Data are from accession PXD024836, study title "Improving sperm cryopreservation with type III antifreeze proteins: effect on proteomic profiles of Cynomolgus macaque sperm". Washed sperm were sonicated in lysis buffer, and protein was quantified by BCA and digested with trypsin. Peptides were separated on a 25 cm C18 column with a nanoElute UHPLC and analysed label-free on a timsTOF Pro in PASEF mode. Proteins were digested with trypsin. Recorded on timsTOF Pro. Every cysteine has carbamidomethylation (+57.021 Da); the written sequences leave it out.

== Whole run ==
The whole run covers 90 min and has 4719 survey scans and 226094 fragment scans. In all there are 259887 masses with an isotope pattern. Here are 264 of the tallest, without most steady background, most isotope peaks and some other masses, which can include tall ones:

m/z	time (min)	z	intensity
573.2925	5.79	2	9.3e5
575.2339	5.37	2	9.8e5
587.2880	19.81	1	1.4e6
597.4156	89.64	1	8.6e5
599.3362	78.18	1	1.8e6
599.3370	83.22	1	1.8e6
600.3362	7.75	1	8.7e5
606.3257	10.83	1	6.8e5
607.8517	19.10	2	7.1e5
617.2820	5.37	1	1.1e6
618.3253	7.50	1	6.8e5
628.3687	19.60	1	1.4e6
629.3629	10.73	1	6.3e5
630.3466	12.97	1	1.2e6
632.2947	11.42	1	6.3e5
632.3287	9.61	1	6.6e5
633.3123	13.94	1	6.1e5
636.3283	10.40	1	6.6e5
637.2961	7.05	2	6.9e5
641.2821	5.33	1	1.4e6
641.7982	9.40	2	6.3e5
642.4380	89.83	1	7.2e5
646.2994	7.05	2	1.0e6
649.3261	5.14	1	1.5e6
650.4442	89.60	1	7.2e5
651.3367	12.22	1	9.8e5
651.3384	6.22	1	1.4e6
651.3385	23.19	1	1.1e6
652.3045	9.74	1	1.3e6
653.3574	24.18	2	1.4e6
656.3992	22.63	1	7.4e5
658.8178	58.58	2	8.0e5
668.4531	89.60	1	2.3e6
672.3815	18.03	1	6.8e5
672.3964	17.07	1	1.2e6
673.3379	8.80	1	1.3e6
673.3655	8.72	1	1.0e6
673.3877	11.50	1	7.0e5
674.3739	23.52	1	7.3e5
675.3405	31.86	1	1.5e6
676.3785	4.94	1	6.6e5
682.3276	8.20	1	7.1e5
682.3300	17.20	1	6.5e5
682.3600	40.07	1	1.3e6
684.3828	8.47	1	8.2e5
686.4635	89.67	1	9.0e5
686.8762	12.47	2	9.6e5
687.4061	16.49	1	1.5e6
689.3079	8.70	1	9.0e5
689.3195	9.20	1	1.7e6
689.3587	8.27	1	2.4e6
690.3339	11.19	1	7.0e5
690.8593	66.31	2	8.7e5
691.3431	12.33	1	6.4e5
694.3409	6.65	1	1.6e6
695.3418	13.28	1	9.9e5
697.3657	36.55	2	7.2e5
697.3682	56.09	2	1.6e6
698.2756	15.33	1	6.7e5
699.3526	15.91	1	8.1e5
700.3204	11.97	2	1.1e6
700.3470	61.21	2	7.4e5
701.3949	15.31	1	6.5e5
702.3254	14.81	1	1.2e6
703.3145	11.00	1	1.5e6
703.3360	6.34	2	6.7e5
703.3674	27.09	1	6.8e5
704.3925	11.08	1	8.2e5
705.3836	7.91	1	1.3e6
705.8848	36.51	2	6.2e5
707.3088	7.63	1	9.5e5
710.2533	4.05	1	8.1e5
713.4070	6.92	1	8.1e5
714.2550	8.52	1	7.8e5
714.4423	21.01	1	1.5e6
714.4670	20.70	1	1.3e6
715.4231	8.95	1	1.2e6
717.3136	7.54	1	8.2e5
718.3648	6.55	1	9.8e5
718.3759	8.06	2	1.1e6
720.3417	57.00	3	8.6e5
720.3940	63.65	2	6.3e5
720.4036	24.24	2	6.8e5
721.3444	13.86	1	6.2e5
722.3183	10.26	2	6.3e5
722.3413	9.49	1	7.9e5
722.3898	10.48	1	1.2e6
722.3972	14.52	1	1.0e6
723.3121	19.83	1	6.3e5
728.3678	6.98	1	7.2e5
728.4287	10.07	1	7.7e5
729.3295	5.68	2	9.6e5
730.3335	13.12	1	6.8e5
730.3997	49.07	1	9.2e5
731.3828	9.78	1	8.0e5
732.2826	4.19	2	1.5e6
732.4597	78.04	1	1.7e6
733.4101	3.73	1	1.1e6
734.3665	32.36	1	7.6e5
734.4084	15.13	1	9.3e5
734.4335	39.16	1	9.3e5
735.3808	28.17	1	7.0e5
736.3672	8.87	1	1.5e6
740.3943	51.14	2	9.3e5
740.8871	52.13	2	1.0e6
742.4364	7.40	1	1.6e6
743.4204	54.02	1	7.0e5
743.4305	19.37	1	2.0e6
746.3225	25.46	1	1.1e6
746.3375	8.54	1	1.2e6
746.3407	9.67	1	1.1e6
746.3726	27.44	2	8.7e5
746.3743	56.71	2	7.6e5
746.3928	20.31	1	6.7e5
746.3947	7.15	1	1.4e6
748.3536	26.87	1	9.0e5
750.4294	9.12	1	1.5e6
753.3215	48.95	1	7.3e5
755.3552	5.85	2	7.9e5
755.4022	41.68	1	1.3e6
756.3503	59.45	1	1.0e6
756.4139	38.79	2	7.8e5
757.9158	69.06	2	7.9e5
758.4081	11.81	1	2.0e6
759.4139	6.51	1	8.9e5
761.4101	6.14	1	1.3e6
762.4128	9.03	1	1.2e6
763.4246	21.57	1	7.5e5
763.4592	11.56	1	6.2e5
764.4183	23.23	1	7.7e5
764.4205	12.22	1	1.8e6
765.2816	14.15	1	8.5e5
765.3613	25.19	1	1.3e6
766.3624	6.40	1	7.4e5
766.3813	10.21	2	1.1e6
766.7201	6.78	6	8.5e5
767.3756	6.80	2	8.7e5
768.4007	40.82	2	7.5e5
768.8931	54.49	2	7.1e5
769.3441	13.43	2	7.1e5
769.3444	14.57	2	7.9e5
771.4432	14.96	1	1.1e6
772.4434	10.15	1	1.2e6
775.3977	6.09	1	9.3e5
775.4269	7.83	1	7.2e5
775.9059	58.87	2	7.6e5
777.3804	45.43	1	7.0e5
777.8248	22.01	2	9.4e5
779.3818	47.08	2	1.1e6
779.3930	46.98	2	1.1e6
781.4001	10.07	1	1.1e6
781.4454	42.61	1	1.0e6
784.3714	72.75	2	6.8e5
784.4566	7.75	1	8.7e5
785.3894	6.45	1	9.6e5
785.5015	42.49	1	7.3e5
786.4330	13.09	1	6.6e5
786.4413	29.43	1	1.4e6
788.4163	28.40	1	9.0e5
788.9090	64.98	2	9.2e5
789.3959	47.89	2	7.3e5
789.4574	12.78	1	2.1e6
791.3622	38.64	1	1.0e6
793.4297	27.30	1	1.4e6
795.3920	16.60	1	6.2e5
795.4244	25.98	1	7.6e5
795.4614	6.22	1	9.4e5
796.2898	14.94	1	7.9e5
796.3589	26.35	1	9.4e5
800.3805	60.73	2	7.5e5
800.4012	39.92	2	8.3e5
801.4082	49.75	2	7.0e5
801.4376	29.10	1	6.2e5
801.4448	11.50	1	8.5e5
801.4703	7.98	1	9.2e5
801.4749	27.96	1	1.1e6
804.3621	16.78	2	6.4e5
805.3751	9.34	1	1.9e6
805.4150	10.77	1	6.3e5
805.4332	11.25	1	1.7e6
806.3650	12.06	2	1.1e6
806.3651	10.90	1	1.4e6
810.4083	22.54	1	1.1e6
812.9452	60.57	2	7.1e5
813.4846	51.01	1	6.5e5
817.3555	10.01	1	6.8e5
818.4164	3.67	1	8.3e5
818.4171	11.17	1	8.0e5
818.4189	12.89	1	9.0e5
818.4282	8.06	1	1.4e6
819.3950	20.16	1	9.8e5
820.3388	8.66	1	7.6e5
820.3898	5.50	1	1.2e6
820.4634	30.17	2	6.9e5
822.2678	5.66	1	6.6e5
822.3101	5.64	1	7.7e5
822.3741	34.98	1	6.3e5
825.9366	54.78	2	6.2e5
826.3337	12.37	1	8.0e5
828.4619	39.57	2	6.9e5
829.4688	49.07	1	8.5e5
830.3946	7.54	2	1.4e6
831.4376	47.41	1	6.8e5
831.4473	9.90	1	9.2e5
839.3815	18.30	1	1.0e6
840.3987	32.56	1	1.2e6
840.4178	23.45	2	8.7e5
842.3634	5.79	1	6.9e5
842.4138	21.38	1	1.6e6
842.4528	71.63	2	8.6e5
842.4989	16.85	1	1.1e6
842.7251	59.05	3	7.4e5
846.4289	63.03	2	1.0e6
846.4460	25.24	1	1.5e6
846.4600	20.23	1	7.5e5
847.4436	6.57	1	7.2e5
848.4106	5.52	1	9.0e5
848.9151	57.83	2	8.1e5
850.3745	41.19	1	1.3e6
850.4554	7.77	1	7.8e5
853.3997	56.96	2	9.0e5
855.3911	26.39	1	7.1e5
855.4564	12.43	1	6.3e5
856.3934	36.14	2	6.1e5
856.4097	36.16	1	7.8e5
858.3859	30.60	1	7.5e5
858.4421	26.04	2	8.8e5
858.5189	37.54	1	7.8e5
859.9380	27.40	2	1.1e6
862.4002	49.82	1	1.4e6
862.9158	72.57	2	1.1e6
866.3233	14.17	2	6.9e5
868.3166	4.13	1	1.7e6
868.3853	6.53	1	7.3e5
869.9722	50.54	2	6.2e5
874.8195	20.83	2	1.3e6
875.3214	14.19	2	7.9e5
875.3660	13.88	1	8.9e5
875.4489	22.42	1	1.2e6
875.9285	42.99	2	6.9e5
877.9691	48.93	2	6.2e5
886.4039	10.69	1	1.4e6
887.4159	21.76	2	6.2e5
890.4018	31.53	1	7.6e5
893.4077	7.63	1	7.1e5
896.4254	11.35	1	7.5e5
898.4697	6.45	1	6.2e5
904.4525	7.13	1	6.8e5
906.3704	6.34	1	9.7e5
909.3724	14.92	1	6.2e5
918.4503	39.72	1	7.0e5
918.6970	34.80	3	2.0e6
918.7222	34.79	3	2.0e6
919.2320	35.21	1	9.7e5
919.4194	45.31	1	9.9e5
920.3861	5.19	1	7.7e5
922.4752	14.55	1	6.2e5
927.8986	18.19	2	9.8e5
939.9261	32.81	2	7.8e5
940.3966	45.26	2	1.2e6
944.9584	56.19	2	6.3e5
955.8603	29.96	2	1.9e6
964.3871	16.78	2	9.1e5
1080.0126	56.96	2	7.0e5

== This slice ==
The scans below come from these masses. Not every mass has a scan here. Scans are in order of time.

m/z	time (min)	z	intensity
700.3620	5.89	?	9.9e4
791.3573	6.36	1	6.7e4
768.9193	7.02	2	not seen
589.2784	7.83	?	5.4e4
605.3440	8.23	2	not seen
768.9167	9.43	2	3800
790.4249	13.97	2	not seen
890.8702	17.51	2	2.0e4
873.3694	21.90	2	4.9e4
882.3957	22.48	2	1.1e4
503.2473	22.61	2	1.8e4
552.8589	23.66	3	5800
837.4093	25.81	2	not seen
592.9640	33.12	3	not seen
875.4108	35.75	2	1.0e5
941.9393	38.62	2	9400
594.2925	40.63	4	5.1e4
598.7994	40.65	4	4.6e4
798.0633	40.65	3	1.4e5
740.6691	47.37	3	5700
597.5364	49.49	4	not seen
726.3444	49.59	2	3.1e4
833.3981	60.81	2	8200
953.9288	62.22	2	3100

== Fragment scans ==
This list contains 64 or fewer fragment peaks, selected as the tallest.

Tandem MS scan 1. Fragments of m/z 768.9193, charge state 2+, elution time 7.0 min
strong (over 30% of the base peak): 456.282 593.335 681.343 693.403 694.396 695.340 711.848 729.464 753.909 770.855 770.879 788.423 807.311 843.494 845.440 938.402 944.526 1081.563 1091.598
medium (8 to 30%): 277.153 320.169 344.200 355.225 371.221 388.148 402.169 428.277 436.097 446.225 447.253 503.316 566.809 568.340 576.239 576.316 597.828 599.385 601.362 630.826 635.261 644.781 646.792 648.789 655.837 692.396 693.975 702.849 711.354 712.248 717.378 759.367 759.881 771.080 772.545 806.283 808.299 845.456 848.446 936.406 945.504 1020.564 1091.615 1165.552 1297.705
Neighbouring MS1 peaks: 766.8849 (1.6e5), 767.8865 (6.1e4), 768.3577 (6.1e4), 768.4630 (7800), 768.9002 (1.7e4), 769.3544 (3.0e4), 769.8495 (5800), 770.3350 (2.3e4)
Call: VKDLHVGATVAPSSR (confident, 99%)
Fragment matches: 446.225 y4 | 456.282 b4 | 576.316 b5-NH3 | 593.335 b5 | 597.828 y12^2 | 692.396 b6 | 717.378 y7 | 788.423 y8 | 845.440 y9 | 944.526 y10 | 1020.564 b10 | 1081.563 y11 | 1091.615 b11

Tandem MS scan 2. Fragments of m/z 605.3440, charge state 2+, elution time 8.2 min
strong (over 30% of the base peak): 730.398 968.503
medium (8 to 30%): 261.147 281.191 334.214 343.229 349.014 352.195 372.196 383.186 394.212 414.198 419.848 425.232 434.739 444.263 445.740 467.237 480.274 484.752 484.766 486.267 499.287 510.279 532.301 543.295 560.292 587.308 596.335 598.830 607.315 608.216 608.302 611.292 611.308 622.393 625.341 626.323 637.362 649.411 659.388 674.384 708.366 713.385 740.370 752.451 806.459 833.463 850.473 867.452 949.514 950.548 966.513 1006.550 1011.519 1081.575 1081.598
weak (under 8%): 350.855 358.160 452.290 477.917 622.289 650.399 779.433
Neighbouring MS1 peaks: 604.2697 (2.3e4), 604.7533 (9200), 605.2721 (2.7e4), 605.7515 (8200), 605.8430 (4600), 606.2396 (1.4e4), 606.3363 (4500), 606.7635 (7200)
Call: KITHGIEAVGGK (confident, 99%)
Fragment matches: 343.229 b3 | 352.195 int(ITH) | 425.232 y9-H2O^2 | 484.766 y10^2 | 532.301 b11^2 | 560.292 y6 | 596.335 p-H2O^2 | 622.393 a6 | 650.399 b6 | 713.385 y8-NH3 | 730.398 y8 | 779.433 b7 | 833.463 b8-NH3 | 850.473 b8 | 867.452 y9 | 968.503 y10 | 1006.550 b10 | 1081.598 y11

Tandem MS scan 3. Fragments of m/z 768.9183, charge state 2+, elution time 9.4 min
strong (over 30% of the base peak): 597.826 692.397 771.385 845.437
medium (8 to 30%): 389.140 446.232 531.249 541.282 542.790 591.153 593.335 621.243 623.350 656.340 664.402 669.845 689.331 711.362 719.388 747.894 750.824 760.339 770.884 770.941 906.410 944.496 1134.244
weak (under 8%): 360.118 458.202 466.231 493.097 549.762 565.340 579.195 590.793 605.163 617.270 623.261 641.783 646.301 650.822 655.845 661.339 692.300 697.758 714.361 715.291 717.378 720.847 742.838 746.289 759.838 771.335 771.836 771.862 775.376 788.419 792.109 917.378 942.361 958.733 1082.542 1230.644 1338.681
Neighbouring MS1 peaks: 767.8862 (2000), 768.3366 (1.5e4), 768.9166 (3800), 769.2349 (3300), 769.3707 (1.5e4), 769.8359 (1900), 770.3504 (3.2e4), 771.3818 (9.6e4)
The same precursor as scan 1, but 2 min later. The peaks in common include that scan's b5, b6, y4, y7, y8, y9 and y12^2.
Call: VKDLHVGATVAPSSR (confident, 99%)
Fragment matches: 446.232 y4 | 541.282 y11^2 | 565.340 a5 | 593.335 b5 | 597.826 y12^2 | 664.402 a6 | 692.397 b6 | 717.378 y7 | 719.388 y14^2 | 771.385 y8-NH3 | 788.419 y8 | 845.437 y9 | 944.496 y10

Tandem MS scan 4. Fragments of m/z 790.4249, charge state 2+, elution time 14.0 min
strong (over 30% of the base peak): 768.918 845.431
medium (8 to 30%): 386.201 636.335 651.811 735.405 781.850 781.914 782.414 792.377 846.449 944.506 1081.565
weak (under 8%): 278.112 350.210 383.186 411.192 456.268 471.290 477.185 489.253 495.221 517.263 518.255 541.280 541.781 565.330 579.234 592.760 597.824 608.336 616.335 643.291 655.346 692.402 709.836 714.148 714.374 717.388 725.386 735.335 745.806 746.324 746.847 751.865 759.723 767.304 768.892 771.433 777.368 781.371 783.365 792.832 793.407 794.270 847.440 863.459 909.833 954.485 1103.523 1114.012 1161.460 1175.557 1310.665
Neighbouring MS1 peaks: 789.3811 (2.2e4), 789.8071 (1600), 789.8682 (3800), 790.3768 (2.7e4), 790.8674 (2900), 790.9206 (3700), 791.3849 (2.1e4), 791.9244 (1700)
Call: VK[+43.0058]DLHVGATVAPSSR (possible, 50%); or [+43.0058]-VKDLHVGATVAPSSR (possible, 40%)
Fragment matches, assuming the first: 386.201 b3 | 517.263 y5 | 541.280 y11^2 | 541.781 y11^2 isotope | 597.824 y12^2 | 616.335 y6 | 636.335 b5 | 655.346 y13^2 | 717.388 y7 | 735.405 b6 | 781.914 p-NH3^2 | 782.414 p-NH3^2 isotope | 845.431 y9 | 846.449 b8-NH3 | 863.459 b8 | 944.506 y10 | 1081.565 y11

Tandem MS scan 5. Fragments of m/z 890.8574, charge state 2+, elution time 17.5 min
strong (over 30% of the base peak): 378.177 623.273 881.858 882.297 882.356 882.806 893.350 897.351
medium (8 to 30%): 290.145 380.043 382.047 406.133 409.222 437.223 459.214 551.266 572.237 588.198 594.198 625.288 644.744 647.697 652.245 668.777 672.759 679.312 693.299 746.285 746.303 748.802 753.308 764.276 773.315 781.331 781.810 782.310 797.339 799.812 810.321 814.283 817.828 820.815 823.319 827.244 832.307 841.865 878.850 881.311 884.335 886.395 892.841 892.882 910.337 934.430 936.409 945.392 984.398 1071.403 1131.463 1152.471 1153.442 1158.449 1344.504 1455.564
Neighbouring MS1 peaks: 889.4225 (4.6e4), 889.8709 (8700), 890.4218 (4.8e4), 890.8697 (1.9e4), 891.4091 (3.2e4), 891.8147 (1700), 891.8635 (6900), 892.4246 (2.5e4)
Call: FAAFGESSSSGTEM[+15.9949]NN[+0.9840]K (possible, 50%); or FAAFGESSSSGTEM[+15.9949]N[+0.9840]NK (possible, 45%)
Fragment matches, assuming the first: 290.145 b3 | 409.222 a4 | 437.223 b4 | 459.214 y4-CH4SO | 623.273 b6 | 652.245 y5 | 672.759 y13^2 | 746.303 y14^2 | 753.308 y6 | 773.315 y15-NH3^2 | 781.810 y15^2 | 782.310 y15^2 isotope | 797.339 b8 | 810.321 y7 | 881.858 p-H2O^2 | 882.356 p-NH3^2 | 897.351 y8 | 984.398 y9 | 1071.403 y10 | 1158.449 y11 | 1344.504 y13

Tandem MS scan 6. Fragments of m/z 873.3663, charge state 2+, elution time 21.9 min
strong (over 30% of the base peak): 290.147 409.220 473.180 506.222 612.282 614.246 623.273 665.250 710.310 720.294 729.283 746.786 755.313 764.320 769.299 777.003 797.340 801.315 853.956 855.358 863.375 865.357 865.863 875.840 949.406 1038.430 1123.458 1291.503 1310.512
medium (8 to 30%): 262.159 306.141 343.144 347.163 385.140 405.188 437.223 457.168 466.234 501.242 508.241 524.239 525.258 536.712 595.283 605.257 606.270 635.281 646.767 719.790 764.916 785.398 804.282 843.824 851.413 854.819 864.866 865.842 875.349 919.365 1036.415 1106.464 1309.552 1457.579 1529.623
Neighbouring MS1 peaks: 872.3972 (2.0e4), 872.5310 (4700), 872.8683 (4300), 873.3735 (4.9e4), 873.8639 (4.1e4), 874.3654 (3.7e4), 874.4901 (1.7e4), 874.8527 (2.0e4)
Call: FAAFGESSSSGT[-18.0106]EMNNK (unlikely, 15%); or FAAFGESSS[-18.0106]SGTEMNNK (unlikely, 10%); or FAAFGESSSS[-18.0106]GTEMNNK (unlikely, 10%)
Fragment matches, assuming the first: 262.159 a3 | 290.147 b3 | 409.220 a4 | 437.223 b4 | 595.283 a6 | 623.273 b6 | 635.281 y5 | 646.767 y13-NH3^2 | 710.310 b7 | 719.790 y14-H2O^2 | 720.294 y14-NH3^2 | 755.313 y15-H2O^2 | 764.320 y15^2 | 797.340 b8 | 864.866 p-NH3^2 | 949.406 y9 | 1123.458 y11 | 1291.503 y13-H2O | 1309.552 y13

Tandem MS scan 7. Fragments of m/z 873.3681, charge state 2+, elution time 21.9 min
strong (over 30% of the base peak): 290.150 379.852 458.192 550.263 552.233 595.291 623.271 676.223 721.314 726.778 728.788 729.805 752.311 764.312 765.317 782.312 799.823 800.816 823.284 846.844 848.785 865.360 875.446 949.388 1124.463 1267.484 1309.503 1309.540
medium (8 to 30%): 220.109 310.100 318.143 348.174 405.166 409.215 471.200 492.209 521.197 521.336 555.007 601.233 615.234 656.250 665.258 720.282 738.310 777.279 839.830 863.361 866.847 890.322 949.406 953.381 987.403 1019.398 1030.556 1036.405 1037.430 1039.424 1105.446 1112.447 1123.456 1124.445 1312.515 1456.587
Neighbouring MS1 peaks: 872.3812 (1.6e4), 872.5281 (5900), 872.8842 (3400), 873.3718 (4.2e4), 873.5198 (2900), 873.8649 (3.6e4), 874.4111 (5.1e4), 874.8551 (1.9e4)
Call: FAAFGESSSSGT[-18.0106]EMNNK (unlikely, 15%); or FAAFGESSS[-18.0106]SGTEMNNK (unlikely, 10%); or FAAFGESSSS[-18.0106]GTEMNNK (unlikely, 10%); or FAAFGESSSSGTE[-18.0106]MNNK (unlikely, 5%)
Fragment matches, assuming the first: 290.150 b3 | 623.271 b6 | 720.282 y14-NH3^2 | 728.788 y14^2 | 764.312 y15^2 | 799.823 y16^2 | 949.406 y9 | 953.381 b10-H2O | 1019.398 y10-NH3 | 1105.446 y11-H2O | 1123.456 y11 | 1309.540 y13 | 1456.587 y14

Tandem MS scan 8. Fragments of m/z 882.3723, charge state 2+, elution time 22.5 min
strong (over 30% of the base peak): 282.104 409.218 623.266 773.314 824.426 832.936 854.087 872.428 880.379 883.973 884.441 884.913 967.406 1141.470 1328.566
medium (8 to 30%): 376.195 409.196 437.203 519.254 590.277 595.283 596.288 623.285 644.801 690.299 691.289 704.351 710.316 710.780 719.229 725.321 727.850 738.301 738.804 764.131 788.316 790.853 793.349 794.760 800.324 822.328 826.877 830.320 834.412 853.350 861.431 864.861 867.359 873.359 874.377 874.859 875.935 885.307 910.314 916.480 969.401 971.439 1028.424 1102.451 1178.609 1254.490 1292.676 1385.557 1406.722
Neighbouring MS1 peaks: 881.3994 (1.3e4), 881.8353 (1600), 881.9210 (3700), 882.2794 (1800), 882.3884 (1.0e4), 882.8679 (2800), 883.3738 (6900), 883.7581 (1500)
Call: FAAFGESSSSGTEMNNK (probable, 90%)
Fragment matches: 595.283 a6 | 623.285 b6 | 710.316 b7 | 773.314 y15^2 | 793.349 y7 | 800.324 y16-NH3^2 | 873.359 p-H2O^2 | 880.379 y8 | 967.406 y9 | 1028.424 b11 | 1141.470 y11

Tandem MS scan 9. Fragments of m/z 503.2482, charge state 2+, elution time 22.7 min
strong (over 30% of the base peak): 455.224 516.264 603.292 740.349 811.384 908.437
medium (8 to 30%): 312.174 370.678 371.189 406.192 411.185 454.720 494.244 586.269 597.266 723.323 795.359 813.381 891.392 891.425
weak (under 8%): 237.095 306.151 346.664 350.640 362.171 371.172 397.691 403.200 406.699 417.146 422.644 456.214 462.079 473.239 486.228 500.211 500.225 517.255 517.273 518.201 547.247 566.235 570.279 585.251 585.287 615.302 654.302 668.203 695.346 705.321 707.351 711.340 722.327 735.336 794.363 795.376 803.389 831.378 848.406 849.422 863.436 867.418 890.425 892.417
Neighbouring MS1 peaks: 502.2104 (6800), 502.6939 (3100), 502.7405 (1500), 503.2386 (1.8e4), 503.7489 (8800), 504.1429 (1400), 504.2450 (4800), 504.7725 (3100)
Call: PPAHSGFHR (confident, 99%)
Fragment matches: 306.151 int(PAH) | 312.174 y2 | 370.678 y6^2 | 403.200 b4 | 406.192 y7^2 | 454.720 y8^2 | 494.244 p-H2O^2 | 516.264 y4 | 585.287 y5-H2O | 586.269 y5-NH3 | 597.266 int(PAHSGF) | 603.292 y5 | 723.323 y6-NH3 | 740.349 y6 | 794.363 y7-NH3 | 803.389 a8 | 811.384 y7 | 831.378 b8 | 890.425 y8-H2O | 908.437 y8

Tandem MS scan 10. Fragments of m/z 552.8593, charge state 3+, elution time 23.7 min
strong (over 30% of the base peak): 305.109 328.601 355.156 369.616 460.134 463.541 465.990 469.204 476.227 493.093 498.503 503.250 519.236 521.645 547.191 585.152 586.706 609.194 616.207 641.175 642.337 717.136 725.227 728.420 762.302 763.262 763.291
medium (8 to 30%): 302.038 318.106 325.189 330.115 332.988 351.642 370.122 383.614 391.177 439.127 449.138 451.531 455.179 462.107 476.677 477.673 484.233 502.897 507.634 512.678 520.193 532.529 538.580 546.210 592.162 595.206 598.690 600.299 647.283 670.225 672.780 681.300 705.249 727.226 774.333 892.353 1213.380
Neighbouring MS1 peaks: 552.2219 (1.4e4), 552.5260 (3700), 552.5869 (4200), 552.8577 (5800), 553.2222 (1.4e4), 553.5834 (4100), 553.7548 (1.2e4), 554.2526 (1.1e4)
Call: none found

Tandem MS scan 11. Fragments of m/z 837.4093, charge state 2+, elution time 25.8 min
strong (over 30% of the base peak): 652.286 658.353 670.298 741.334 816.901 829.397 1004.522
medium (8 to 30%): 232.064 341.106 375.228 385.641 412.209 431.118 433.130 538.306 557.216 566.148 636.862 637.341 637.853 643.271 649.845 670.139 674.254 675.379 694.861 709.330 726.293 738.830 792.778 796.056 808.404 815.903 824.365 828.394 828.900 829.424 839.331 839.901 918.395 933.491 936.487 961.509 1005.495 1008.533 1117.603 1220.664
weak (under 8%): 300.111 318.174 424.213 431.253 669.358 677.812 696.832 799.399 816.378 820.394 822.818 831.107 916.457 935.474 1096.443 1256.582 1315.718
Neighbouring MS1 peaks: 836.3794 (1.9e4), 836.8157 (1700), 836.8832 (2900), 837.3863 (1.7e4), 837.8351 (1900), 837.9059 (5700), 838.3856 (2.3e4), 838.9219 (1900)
Call: GGEDPTIACQK[+43.0058]VISR (possible, 40%)
Fragment matches: 341.106 b4-H2O | 375.228 y3 | 557.216 b6 | 649.845 y11-NH3^2 | 652.286 b7-H2O | 658.353 y11^2 | 670.298 b7 | 741.334 b8 | 828.900 p-NH3^2 | 916.457 y7-NH3 | 933.491 y7 | 1004.522 y8 | 1117.603 y9

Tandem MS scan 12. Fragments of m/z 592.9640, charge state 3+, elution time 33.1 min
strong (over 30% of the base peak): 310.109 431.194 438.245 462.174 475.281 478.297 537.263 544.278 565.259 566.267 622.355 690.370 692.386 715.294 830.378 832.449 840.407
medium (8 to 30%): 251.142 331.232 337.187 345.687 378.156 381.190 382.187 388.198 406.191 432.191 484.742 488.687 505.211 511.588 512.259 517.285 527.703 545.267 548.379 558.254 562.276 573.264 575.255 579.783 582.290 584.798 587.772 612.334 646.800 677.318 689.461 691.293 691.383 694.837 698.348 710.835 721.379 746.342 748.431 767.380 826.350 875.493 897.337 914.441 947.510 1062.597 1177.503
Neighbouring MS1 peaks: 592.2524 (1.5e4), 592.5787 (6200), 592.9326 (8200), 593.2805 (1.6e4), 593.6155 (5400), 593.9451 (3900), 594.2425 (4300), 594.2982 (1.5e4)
Call: MIHGDYIEKPDFALK (probable, 90%)
Fragment matches: 331.232 y3 | 345.687 y6^2 | 382.187 b3 | 478.297 y4 | 511.588 y13^3 | 612.334 y10^2 | 690.370 y6 | 698.348 y12^2 | 830.378 b7 | 947.510 y8

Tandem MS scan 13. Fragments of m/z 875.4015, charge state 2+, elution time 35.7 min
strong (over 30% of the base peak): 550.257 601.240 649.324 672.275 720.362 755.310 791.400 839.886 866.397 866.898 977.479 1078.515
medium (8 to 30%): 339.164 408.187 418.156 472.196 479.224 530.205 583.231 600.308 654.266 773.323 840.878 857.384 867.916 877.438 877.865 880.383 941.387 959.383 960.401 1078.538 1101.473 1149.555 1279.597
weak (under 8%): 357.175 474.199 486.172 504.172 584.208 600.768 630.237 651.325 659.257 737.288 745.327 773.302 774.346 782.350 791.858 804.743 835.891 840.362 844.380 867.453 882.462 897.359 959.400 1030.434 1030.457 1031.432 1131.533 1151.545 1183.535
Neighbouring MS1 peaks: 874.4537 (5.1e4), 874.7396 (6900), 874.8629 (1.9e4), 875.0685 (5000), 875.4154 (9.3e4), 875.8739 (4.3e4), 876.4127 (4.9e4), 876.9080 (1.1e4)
Call: APSTDEATWAAVAACTK (confident, 99%)
Fragment matches: 339.164 b4-H2O | 357.175 b4 | 408.187 y3 | 472.196 b5 | 479.224 y4 | 530.205 int(PSTDE) | 550.257 y5 | 583.231 b6-H2O | 601.240 b6 | 649.324 y6 | 654.266 b7-H2O | 672.275 b7 | 720.362 y7 | 745.327 a8 | 755.310 b8-H2O | 773.323 b8 | 782.350 y15-H2O^2 | 791.400 y8 | 839.886 y16^2 | 866.397 p-H2O^2 | 866.898 p-NH3^2 | 941.387 b9-H2O | 959.400 b9 | 977.479 y9 | 1030.434 b10 | 1031.432 b10 isotope | 1078.538 y10 | 1101.473 b11 | 1131.533 y11-H2O | 1149.555 y11

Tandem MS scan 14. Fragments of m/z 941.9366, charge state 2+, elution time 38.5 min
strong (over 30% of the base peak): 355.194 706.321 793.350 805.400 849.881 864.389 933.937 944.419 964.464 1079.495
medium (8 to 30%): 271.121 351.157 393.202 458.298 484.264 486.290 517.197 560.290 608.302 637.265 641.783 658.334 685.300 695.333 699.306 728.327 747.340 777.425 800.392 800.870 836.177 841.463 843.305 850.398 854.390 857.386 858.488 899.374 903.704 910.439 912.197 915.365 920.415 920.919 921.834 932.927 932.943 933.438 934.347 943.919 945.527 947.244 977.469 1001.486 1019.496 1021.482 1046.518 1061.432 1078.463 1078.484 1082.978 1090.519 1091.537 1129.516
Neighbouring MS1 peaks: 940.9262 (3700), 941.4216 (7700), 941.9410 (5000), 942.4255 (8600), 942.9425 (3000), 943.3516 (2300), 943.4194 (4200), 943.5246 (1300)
Call: IATSLDGFDVASM[+15.9949]QQQR (probable, 90%)
Fragment matches: 355.194 b4-H2O | 486.290 b5 | 641.783 y11^2 | 658.334 b7 | 699.306 y12^2 | 706.321 y5 | 747.340 y13-NH3^2 | 793.350 y6 | 800.392 y7-CH4SO | 805.400 b8 | 849.881 y15^2 | 864.389 y7 | 920.415 b9 | 932.943 p-H2O^2 | 933.438 p-NH3^2 | 1001.486 b10-H2O | 1019.496 b10 | 1078.484 y9 | 1090.519 b11

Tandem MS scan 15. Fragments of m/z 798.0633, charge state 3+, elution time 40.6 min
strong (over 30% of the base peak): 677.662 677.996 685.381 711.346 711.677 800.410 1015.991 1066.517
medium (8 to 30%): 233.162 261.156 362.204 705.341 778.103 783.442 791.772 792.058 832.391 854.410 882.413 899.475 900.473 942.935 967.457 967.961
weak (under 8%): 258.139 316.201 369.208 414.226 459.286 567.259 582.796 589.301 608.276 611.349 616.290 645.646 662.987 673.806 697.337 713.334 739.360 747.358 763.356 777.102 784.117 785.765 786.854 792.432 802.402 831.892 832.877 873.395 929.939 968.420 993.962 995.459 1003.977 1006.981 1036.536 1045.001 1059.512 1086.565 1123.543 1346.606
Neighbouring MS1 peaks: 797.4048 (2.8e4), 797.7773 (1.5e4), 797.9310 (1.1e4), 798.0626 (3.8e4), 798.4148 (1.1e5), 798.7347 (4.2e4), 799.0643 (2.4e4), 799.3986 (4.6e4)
Call: FLTPGLTHTMEQHVDPEALQK (confident, 99%)
Fragment matches: 233.162 a2 | 258.139 y2-NH3 | 261.156 b2 | 362.204 b3 | 369.208 int(LTPG) | 459.286 y4 | 582.796 y10^2 | 611.349 b6-H2O | 677.662 y18^3 | 677.996 y18^3 isotope | 685.381 y6 | 711.346 y19^3 | 711.677 y19^3 isotope | 747.358 b13^2 | 763.356 y13^2 | 792.058 p-H2O^3 | 800.410 y7 | 831.892 y14^2 | 854.410 b15^2 | 873.395 y15-H2O^2 | 882.413 y15^2 | 899.475 y8 | 929.939 y16-H2O^2 | 967.457 b17^2 | 967.961 b17^2 isotope | 993.962 b18-H2O^2 | 1006.981 y18-H2O^2 | 1015.991 y18^2 | 1036.536 y9 | 1059.512 b19^2 | 1066.517 y19^2 | 1123.543 b20^2

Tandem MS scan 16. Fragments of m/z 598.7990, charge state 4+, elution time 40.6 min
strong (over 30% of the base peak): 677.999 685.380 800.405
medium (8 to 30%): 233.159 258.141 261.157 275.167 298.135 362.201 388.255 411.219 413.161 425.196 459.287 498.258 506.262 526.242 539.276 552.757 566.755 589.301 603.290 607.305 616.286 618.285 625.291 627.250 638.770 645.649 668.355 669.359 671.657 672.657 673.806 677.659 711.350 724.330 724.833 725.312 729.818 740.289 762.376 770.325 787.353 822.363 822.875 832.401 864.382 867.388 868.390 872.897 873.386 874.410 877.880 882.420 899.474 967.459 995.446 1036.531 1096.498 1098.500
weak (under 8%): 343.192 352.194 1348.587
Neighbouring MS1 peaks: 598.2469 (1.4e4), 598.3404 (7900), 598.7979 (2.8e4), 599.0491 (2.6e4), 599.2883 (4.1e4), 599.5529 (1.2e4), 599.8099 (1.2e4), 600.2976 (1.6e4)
The same neutral mass as scan 15, at another charge and at about the same time. Recurring here: scan 15's y4, y6, y7, y8, y9, y15^2, y18^3 and y19^3.
Call: FLTPGLTHTMEQHVDPEALQK (confident, 99%)
Fragment matches: 233.159 a2 | 258.141 y2-NH3 | 261.157 b2 | 275.167 y2 | 298.135 int(PEA) | 343.192 y6^2 | 352.194 int(LTH) | 362.201 b3 | 388.255 y3 | 411.219 int(PEAL) | 413.161 int(DPEA) | 459.287 y4 | 498.258 b5-H2O | 539.276 int(PEALQ) | 668.355 y6-NH3 | 677.659 y18^3 | 677.999 y18^3 isotope | 685.380 y6 | 711.350 y19^3 | 800.405 y7 | 822.875 y14-H2O^2 | 882.420 y15^2 | 899.474 y8 | 967.459 b17^2 | 1036.531 y9

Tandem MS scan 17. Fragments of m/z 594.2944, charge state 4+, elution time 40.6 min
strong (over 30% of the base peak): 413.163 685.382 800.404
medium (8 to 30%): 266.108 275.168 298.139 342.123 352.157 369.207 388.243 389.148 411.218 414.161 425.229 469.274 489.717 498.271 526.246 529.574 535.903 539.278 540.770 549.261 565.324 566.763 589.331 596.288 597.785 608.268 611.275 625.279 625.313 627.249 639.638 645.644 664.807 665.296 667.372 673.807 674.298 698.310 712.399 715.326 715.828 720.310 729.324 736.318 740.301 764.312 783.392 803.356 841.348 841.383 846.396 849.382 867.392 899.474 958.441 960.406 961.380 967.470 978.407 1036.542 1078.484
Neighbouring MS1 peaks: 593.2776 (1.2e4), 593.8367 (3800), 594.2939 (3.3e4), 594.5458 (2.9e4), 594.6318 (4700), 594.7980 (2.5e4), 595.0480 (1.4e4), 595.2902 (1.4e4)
Compared with scan 16, this peptide measures about 18.02 Da lighter. Recurring here: that scan's y2, y6, y7, y8 and y9. Moved by the same mass, divided by the ion's charge: scan 16's b17^2 to 958.441.
Call: FLT[-18.0106]PGLTHTMEQHVDPEALQK (likely, 65%); or FLTPGLTHT[-18.0106]MEQHVDPEALQK (unlikely, 10%); or FLTPGLT[-18.0106]HTMEQHVDPEALQK (unlikely, 5%)
Fragment matches, assuming the first: 275.168 y2 | 298.139 int(PEA) | 352.157 int(HVD) | 369.207 int(PGLT) | 389.148 int(MEQ) | 411.218 int(PEAL) | 413.163 int(DPEA) | 425.229 b8^2 | 498.271 b5 | 539.278 int(PEALQ) | 596.288 b16^3 | 667.372 y6-H2O | 685.382 y6 | 712.399 b7 | 783.392 y7-NH3 | 800.404 y7 | 899.474 y8 | 958.441 b17^2 | 967.470 y17^2 | 1036.542 y9

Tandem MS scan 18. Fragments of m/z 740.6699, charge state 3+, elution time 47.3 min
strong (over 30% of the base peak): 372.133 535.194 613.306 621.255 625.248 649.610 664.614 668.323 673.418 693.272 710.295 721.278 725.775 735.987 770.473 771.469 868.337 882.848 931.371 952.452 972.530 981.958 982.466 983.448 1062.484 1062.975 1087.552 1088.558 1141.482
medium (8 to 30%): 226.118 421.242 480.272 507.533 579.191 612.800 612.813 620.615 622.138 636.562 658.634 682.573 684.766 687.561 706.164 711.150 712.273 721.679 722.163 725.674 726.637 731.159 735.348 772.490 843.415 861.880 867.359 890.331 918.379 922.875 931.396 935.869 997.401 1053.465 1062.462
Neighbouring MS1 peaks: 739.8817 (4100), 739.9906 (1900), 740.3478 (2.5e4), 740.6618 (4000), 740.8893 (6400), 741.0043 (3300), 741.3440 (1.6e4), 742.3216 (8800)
Call: PCNYWFQHDDSPSLNIVK (confident, 99%)
Fragment matches: 372.133 b3 | 535.194 b4 | 612.813 y11^2 | 668.323 y12-NH3^2 | 673.418 y6 | 721.278 b5 | 725.775 b11^2 | 770.473 y7 | 843.415 y14^2 | 868.337 b6 | 922.875 b15-NH3^2 | 931.396 b15^2 | 972.530 y9 | 981.958 y16^2 | 982.466 y16^2 isotope | 1053.465 y17-NH3^2 | 1087.552 y10 | 1088.558 y10 isotope

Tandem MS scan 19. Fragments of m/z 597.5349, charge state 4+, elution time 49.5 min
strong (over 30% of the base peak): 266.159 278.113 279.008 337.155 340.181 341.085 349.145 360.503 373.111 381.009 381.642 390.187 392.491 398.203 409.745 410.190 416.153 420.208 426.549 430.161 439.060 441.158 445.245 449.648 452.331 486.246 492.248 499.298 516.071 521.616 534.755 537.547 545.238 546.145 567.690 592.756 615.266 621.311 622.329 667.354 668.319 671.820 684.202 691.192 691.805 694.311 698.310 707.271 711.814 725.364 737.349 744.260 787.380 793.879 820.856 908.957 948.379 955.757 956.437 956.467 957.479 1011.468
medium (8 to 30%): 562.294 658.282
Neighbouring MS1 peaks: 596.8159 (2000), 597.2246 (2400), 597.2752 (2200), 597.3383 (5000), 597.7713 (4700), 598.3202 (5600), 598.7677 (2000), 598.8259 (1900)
Call: NYAQPEVLCHTFDTLSNLHK (possible, 60%)
Fragment matches: 266.159 y2-H2O | 278.113 b2 | 349.145 b3 | 562.294 y14^3

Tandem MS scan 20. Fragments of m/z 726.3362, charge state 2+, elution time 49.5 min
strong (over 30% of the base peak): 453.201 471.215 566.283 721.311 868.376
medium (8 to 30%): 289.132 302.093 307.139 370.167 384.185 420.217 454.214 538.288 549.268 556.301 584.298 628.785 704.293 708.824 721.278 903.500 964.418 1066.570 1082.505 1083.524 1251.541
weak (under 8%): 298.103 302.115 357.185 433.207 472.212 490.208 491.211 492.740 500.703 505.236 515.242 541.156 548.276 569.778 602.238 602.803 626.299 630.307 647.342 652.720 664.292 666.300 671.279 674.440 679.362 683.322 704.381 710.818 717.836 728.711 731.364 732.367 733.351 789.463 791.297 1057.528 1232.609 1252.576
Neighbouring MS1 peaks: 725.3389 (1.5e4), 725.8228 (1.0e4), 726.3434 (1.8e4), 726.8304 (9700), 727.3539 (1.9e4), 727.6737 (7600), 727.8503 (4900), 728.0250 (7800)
Call: SAAPGSLGYQWLSD (unlikely, 30%)
Fragment matches: 384.185 b5 | 453.201 b6-H2O | 471.215 b6 | 566.283 b7-H2O | 584.298 b7 | 717.836 p-NH3^2 | 868.376 y7

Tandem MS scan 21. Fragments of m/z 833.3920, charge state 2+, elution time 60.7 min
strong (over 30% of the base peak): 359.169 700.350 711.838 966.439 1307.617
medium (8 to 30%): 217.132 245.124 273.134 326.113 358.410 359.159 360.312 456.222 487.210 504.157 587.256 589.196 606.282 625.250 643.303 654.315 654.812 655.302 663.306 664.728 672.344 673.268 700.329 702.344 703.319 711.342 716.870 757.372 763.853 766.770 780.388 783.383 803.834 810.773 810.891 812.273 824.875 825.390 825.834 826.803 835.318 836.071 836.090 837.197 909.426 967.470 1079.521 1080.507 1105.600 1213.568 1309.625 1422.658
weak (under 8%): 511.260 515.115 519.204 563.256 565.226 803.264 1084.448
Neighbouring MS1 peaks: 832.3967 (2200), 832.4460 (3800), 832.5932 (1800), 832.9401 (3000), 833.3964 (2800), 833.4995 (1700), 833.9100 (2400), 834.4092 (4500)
Call: PFNPMLGETFELDR (confident, 99%)
Fragment matches: 217.132 a2 | 245.124 b2 | 359.169 b3 | 456.222 b4 | 587.256 b5 | 654.315 y11^2 | 654.812 y11^2 isotope | 700.350 b6 | 702.344 y12-H2O^2 | 711.342 y12^2 | 757.372 b7 | 780.388 y6 | 824.875 p-NH3^2 | 909.426 y7 | 966.439 y8 | 1079.521 y9 | 1307.617 y11

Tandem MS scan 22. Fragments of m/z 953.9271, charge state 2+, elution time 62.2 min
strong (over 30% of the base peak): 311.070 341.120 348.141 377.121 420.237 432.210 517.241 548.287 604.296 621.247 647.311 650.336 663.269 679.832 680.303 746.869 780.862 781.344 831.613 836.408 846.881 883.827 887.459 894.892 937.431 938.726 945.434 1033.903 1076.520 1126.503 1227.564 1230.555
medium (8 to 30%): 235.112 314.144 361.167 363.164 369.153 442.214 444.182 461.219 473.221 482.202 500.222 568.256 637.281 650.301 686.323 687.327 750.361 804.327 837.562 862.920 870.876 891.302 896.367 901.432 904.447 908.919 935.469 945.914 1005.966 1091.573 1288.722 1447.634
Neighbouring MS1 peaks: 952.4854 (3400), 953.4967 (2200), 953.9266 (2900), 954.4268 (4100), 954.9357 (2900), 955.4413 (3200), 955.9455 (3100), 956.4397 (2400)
Call: TNMLGYTDSQFTELMR (unlikely, 35%)
Fragment matches: 363.164 int(SQF) | 442.214 b4-H2O | 500.222 b5-NH3 | 517.241 b5 | 548.287 y4 | 663.269 b6-NH3 | 680.303 b6 | 780.862 y13^2 | 781.344 b7 | 894.892 y15-NH3^2 | 896.367 b8 | 945.434 p-NH3^2 | 1126.503 y9 | 1227.564 y10 | 1447.634 y12

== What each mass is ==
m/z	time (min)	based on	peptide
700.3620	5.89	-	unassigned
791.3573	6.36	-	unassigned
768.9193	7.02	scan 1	VKDLHVGATVAPSSR
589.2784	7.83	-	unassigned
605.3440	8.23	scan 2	KITHGIEAVGGK
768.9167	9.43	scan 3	VKDLHVGATVAPSSR
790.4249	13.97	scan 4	VK[+43.0058]DLHVGATVAPSSR (site uncertain)
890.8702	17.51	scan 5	FAAFGESSSSGTEM[+15.9949]NN[+0.9840]K (site uncertain)
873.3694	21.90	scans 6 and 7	FAAFGESSSSGT[-18.0106]EMNNK (only a guess)
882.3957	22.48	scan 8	FAAFGESSSSGTEMNNK
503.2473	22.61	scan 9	PPAHSGFHR
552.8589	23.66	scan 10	unassigned
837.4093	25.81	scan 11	GGEDPTIACQK[+43.0058]VISR (only a guess)
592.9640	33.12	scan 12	MIHGDYIEKPDFALK
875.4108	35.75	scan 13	APSTDEATWAAVAACTK
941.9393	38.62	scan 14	IATSLDGFDVASM[+15.9949]QQQR
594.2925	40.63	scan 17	FLT[-18.0106]PGLTHTMEQHVDPEALQK (uncertain)
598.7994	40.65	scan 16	FLTPGLTHTMEQHVDPEALQK
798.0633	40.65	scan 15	FLTPGLTHTMEQHVDPEALQK
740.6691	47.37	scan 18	PCNYWFQHDDSPSLNIVK
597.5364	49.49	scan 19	NYAQPEVLCHTFDTLSNLHK (uncertain)
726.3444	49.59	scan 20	SAAPGSLGYQWLSD (only a guess)
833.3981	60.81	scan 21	PFNPMLGETFELDR
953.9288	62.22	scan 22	TNMLGYTDSQFTELMR (only a guess)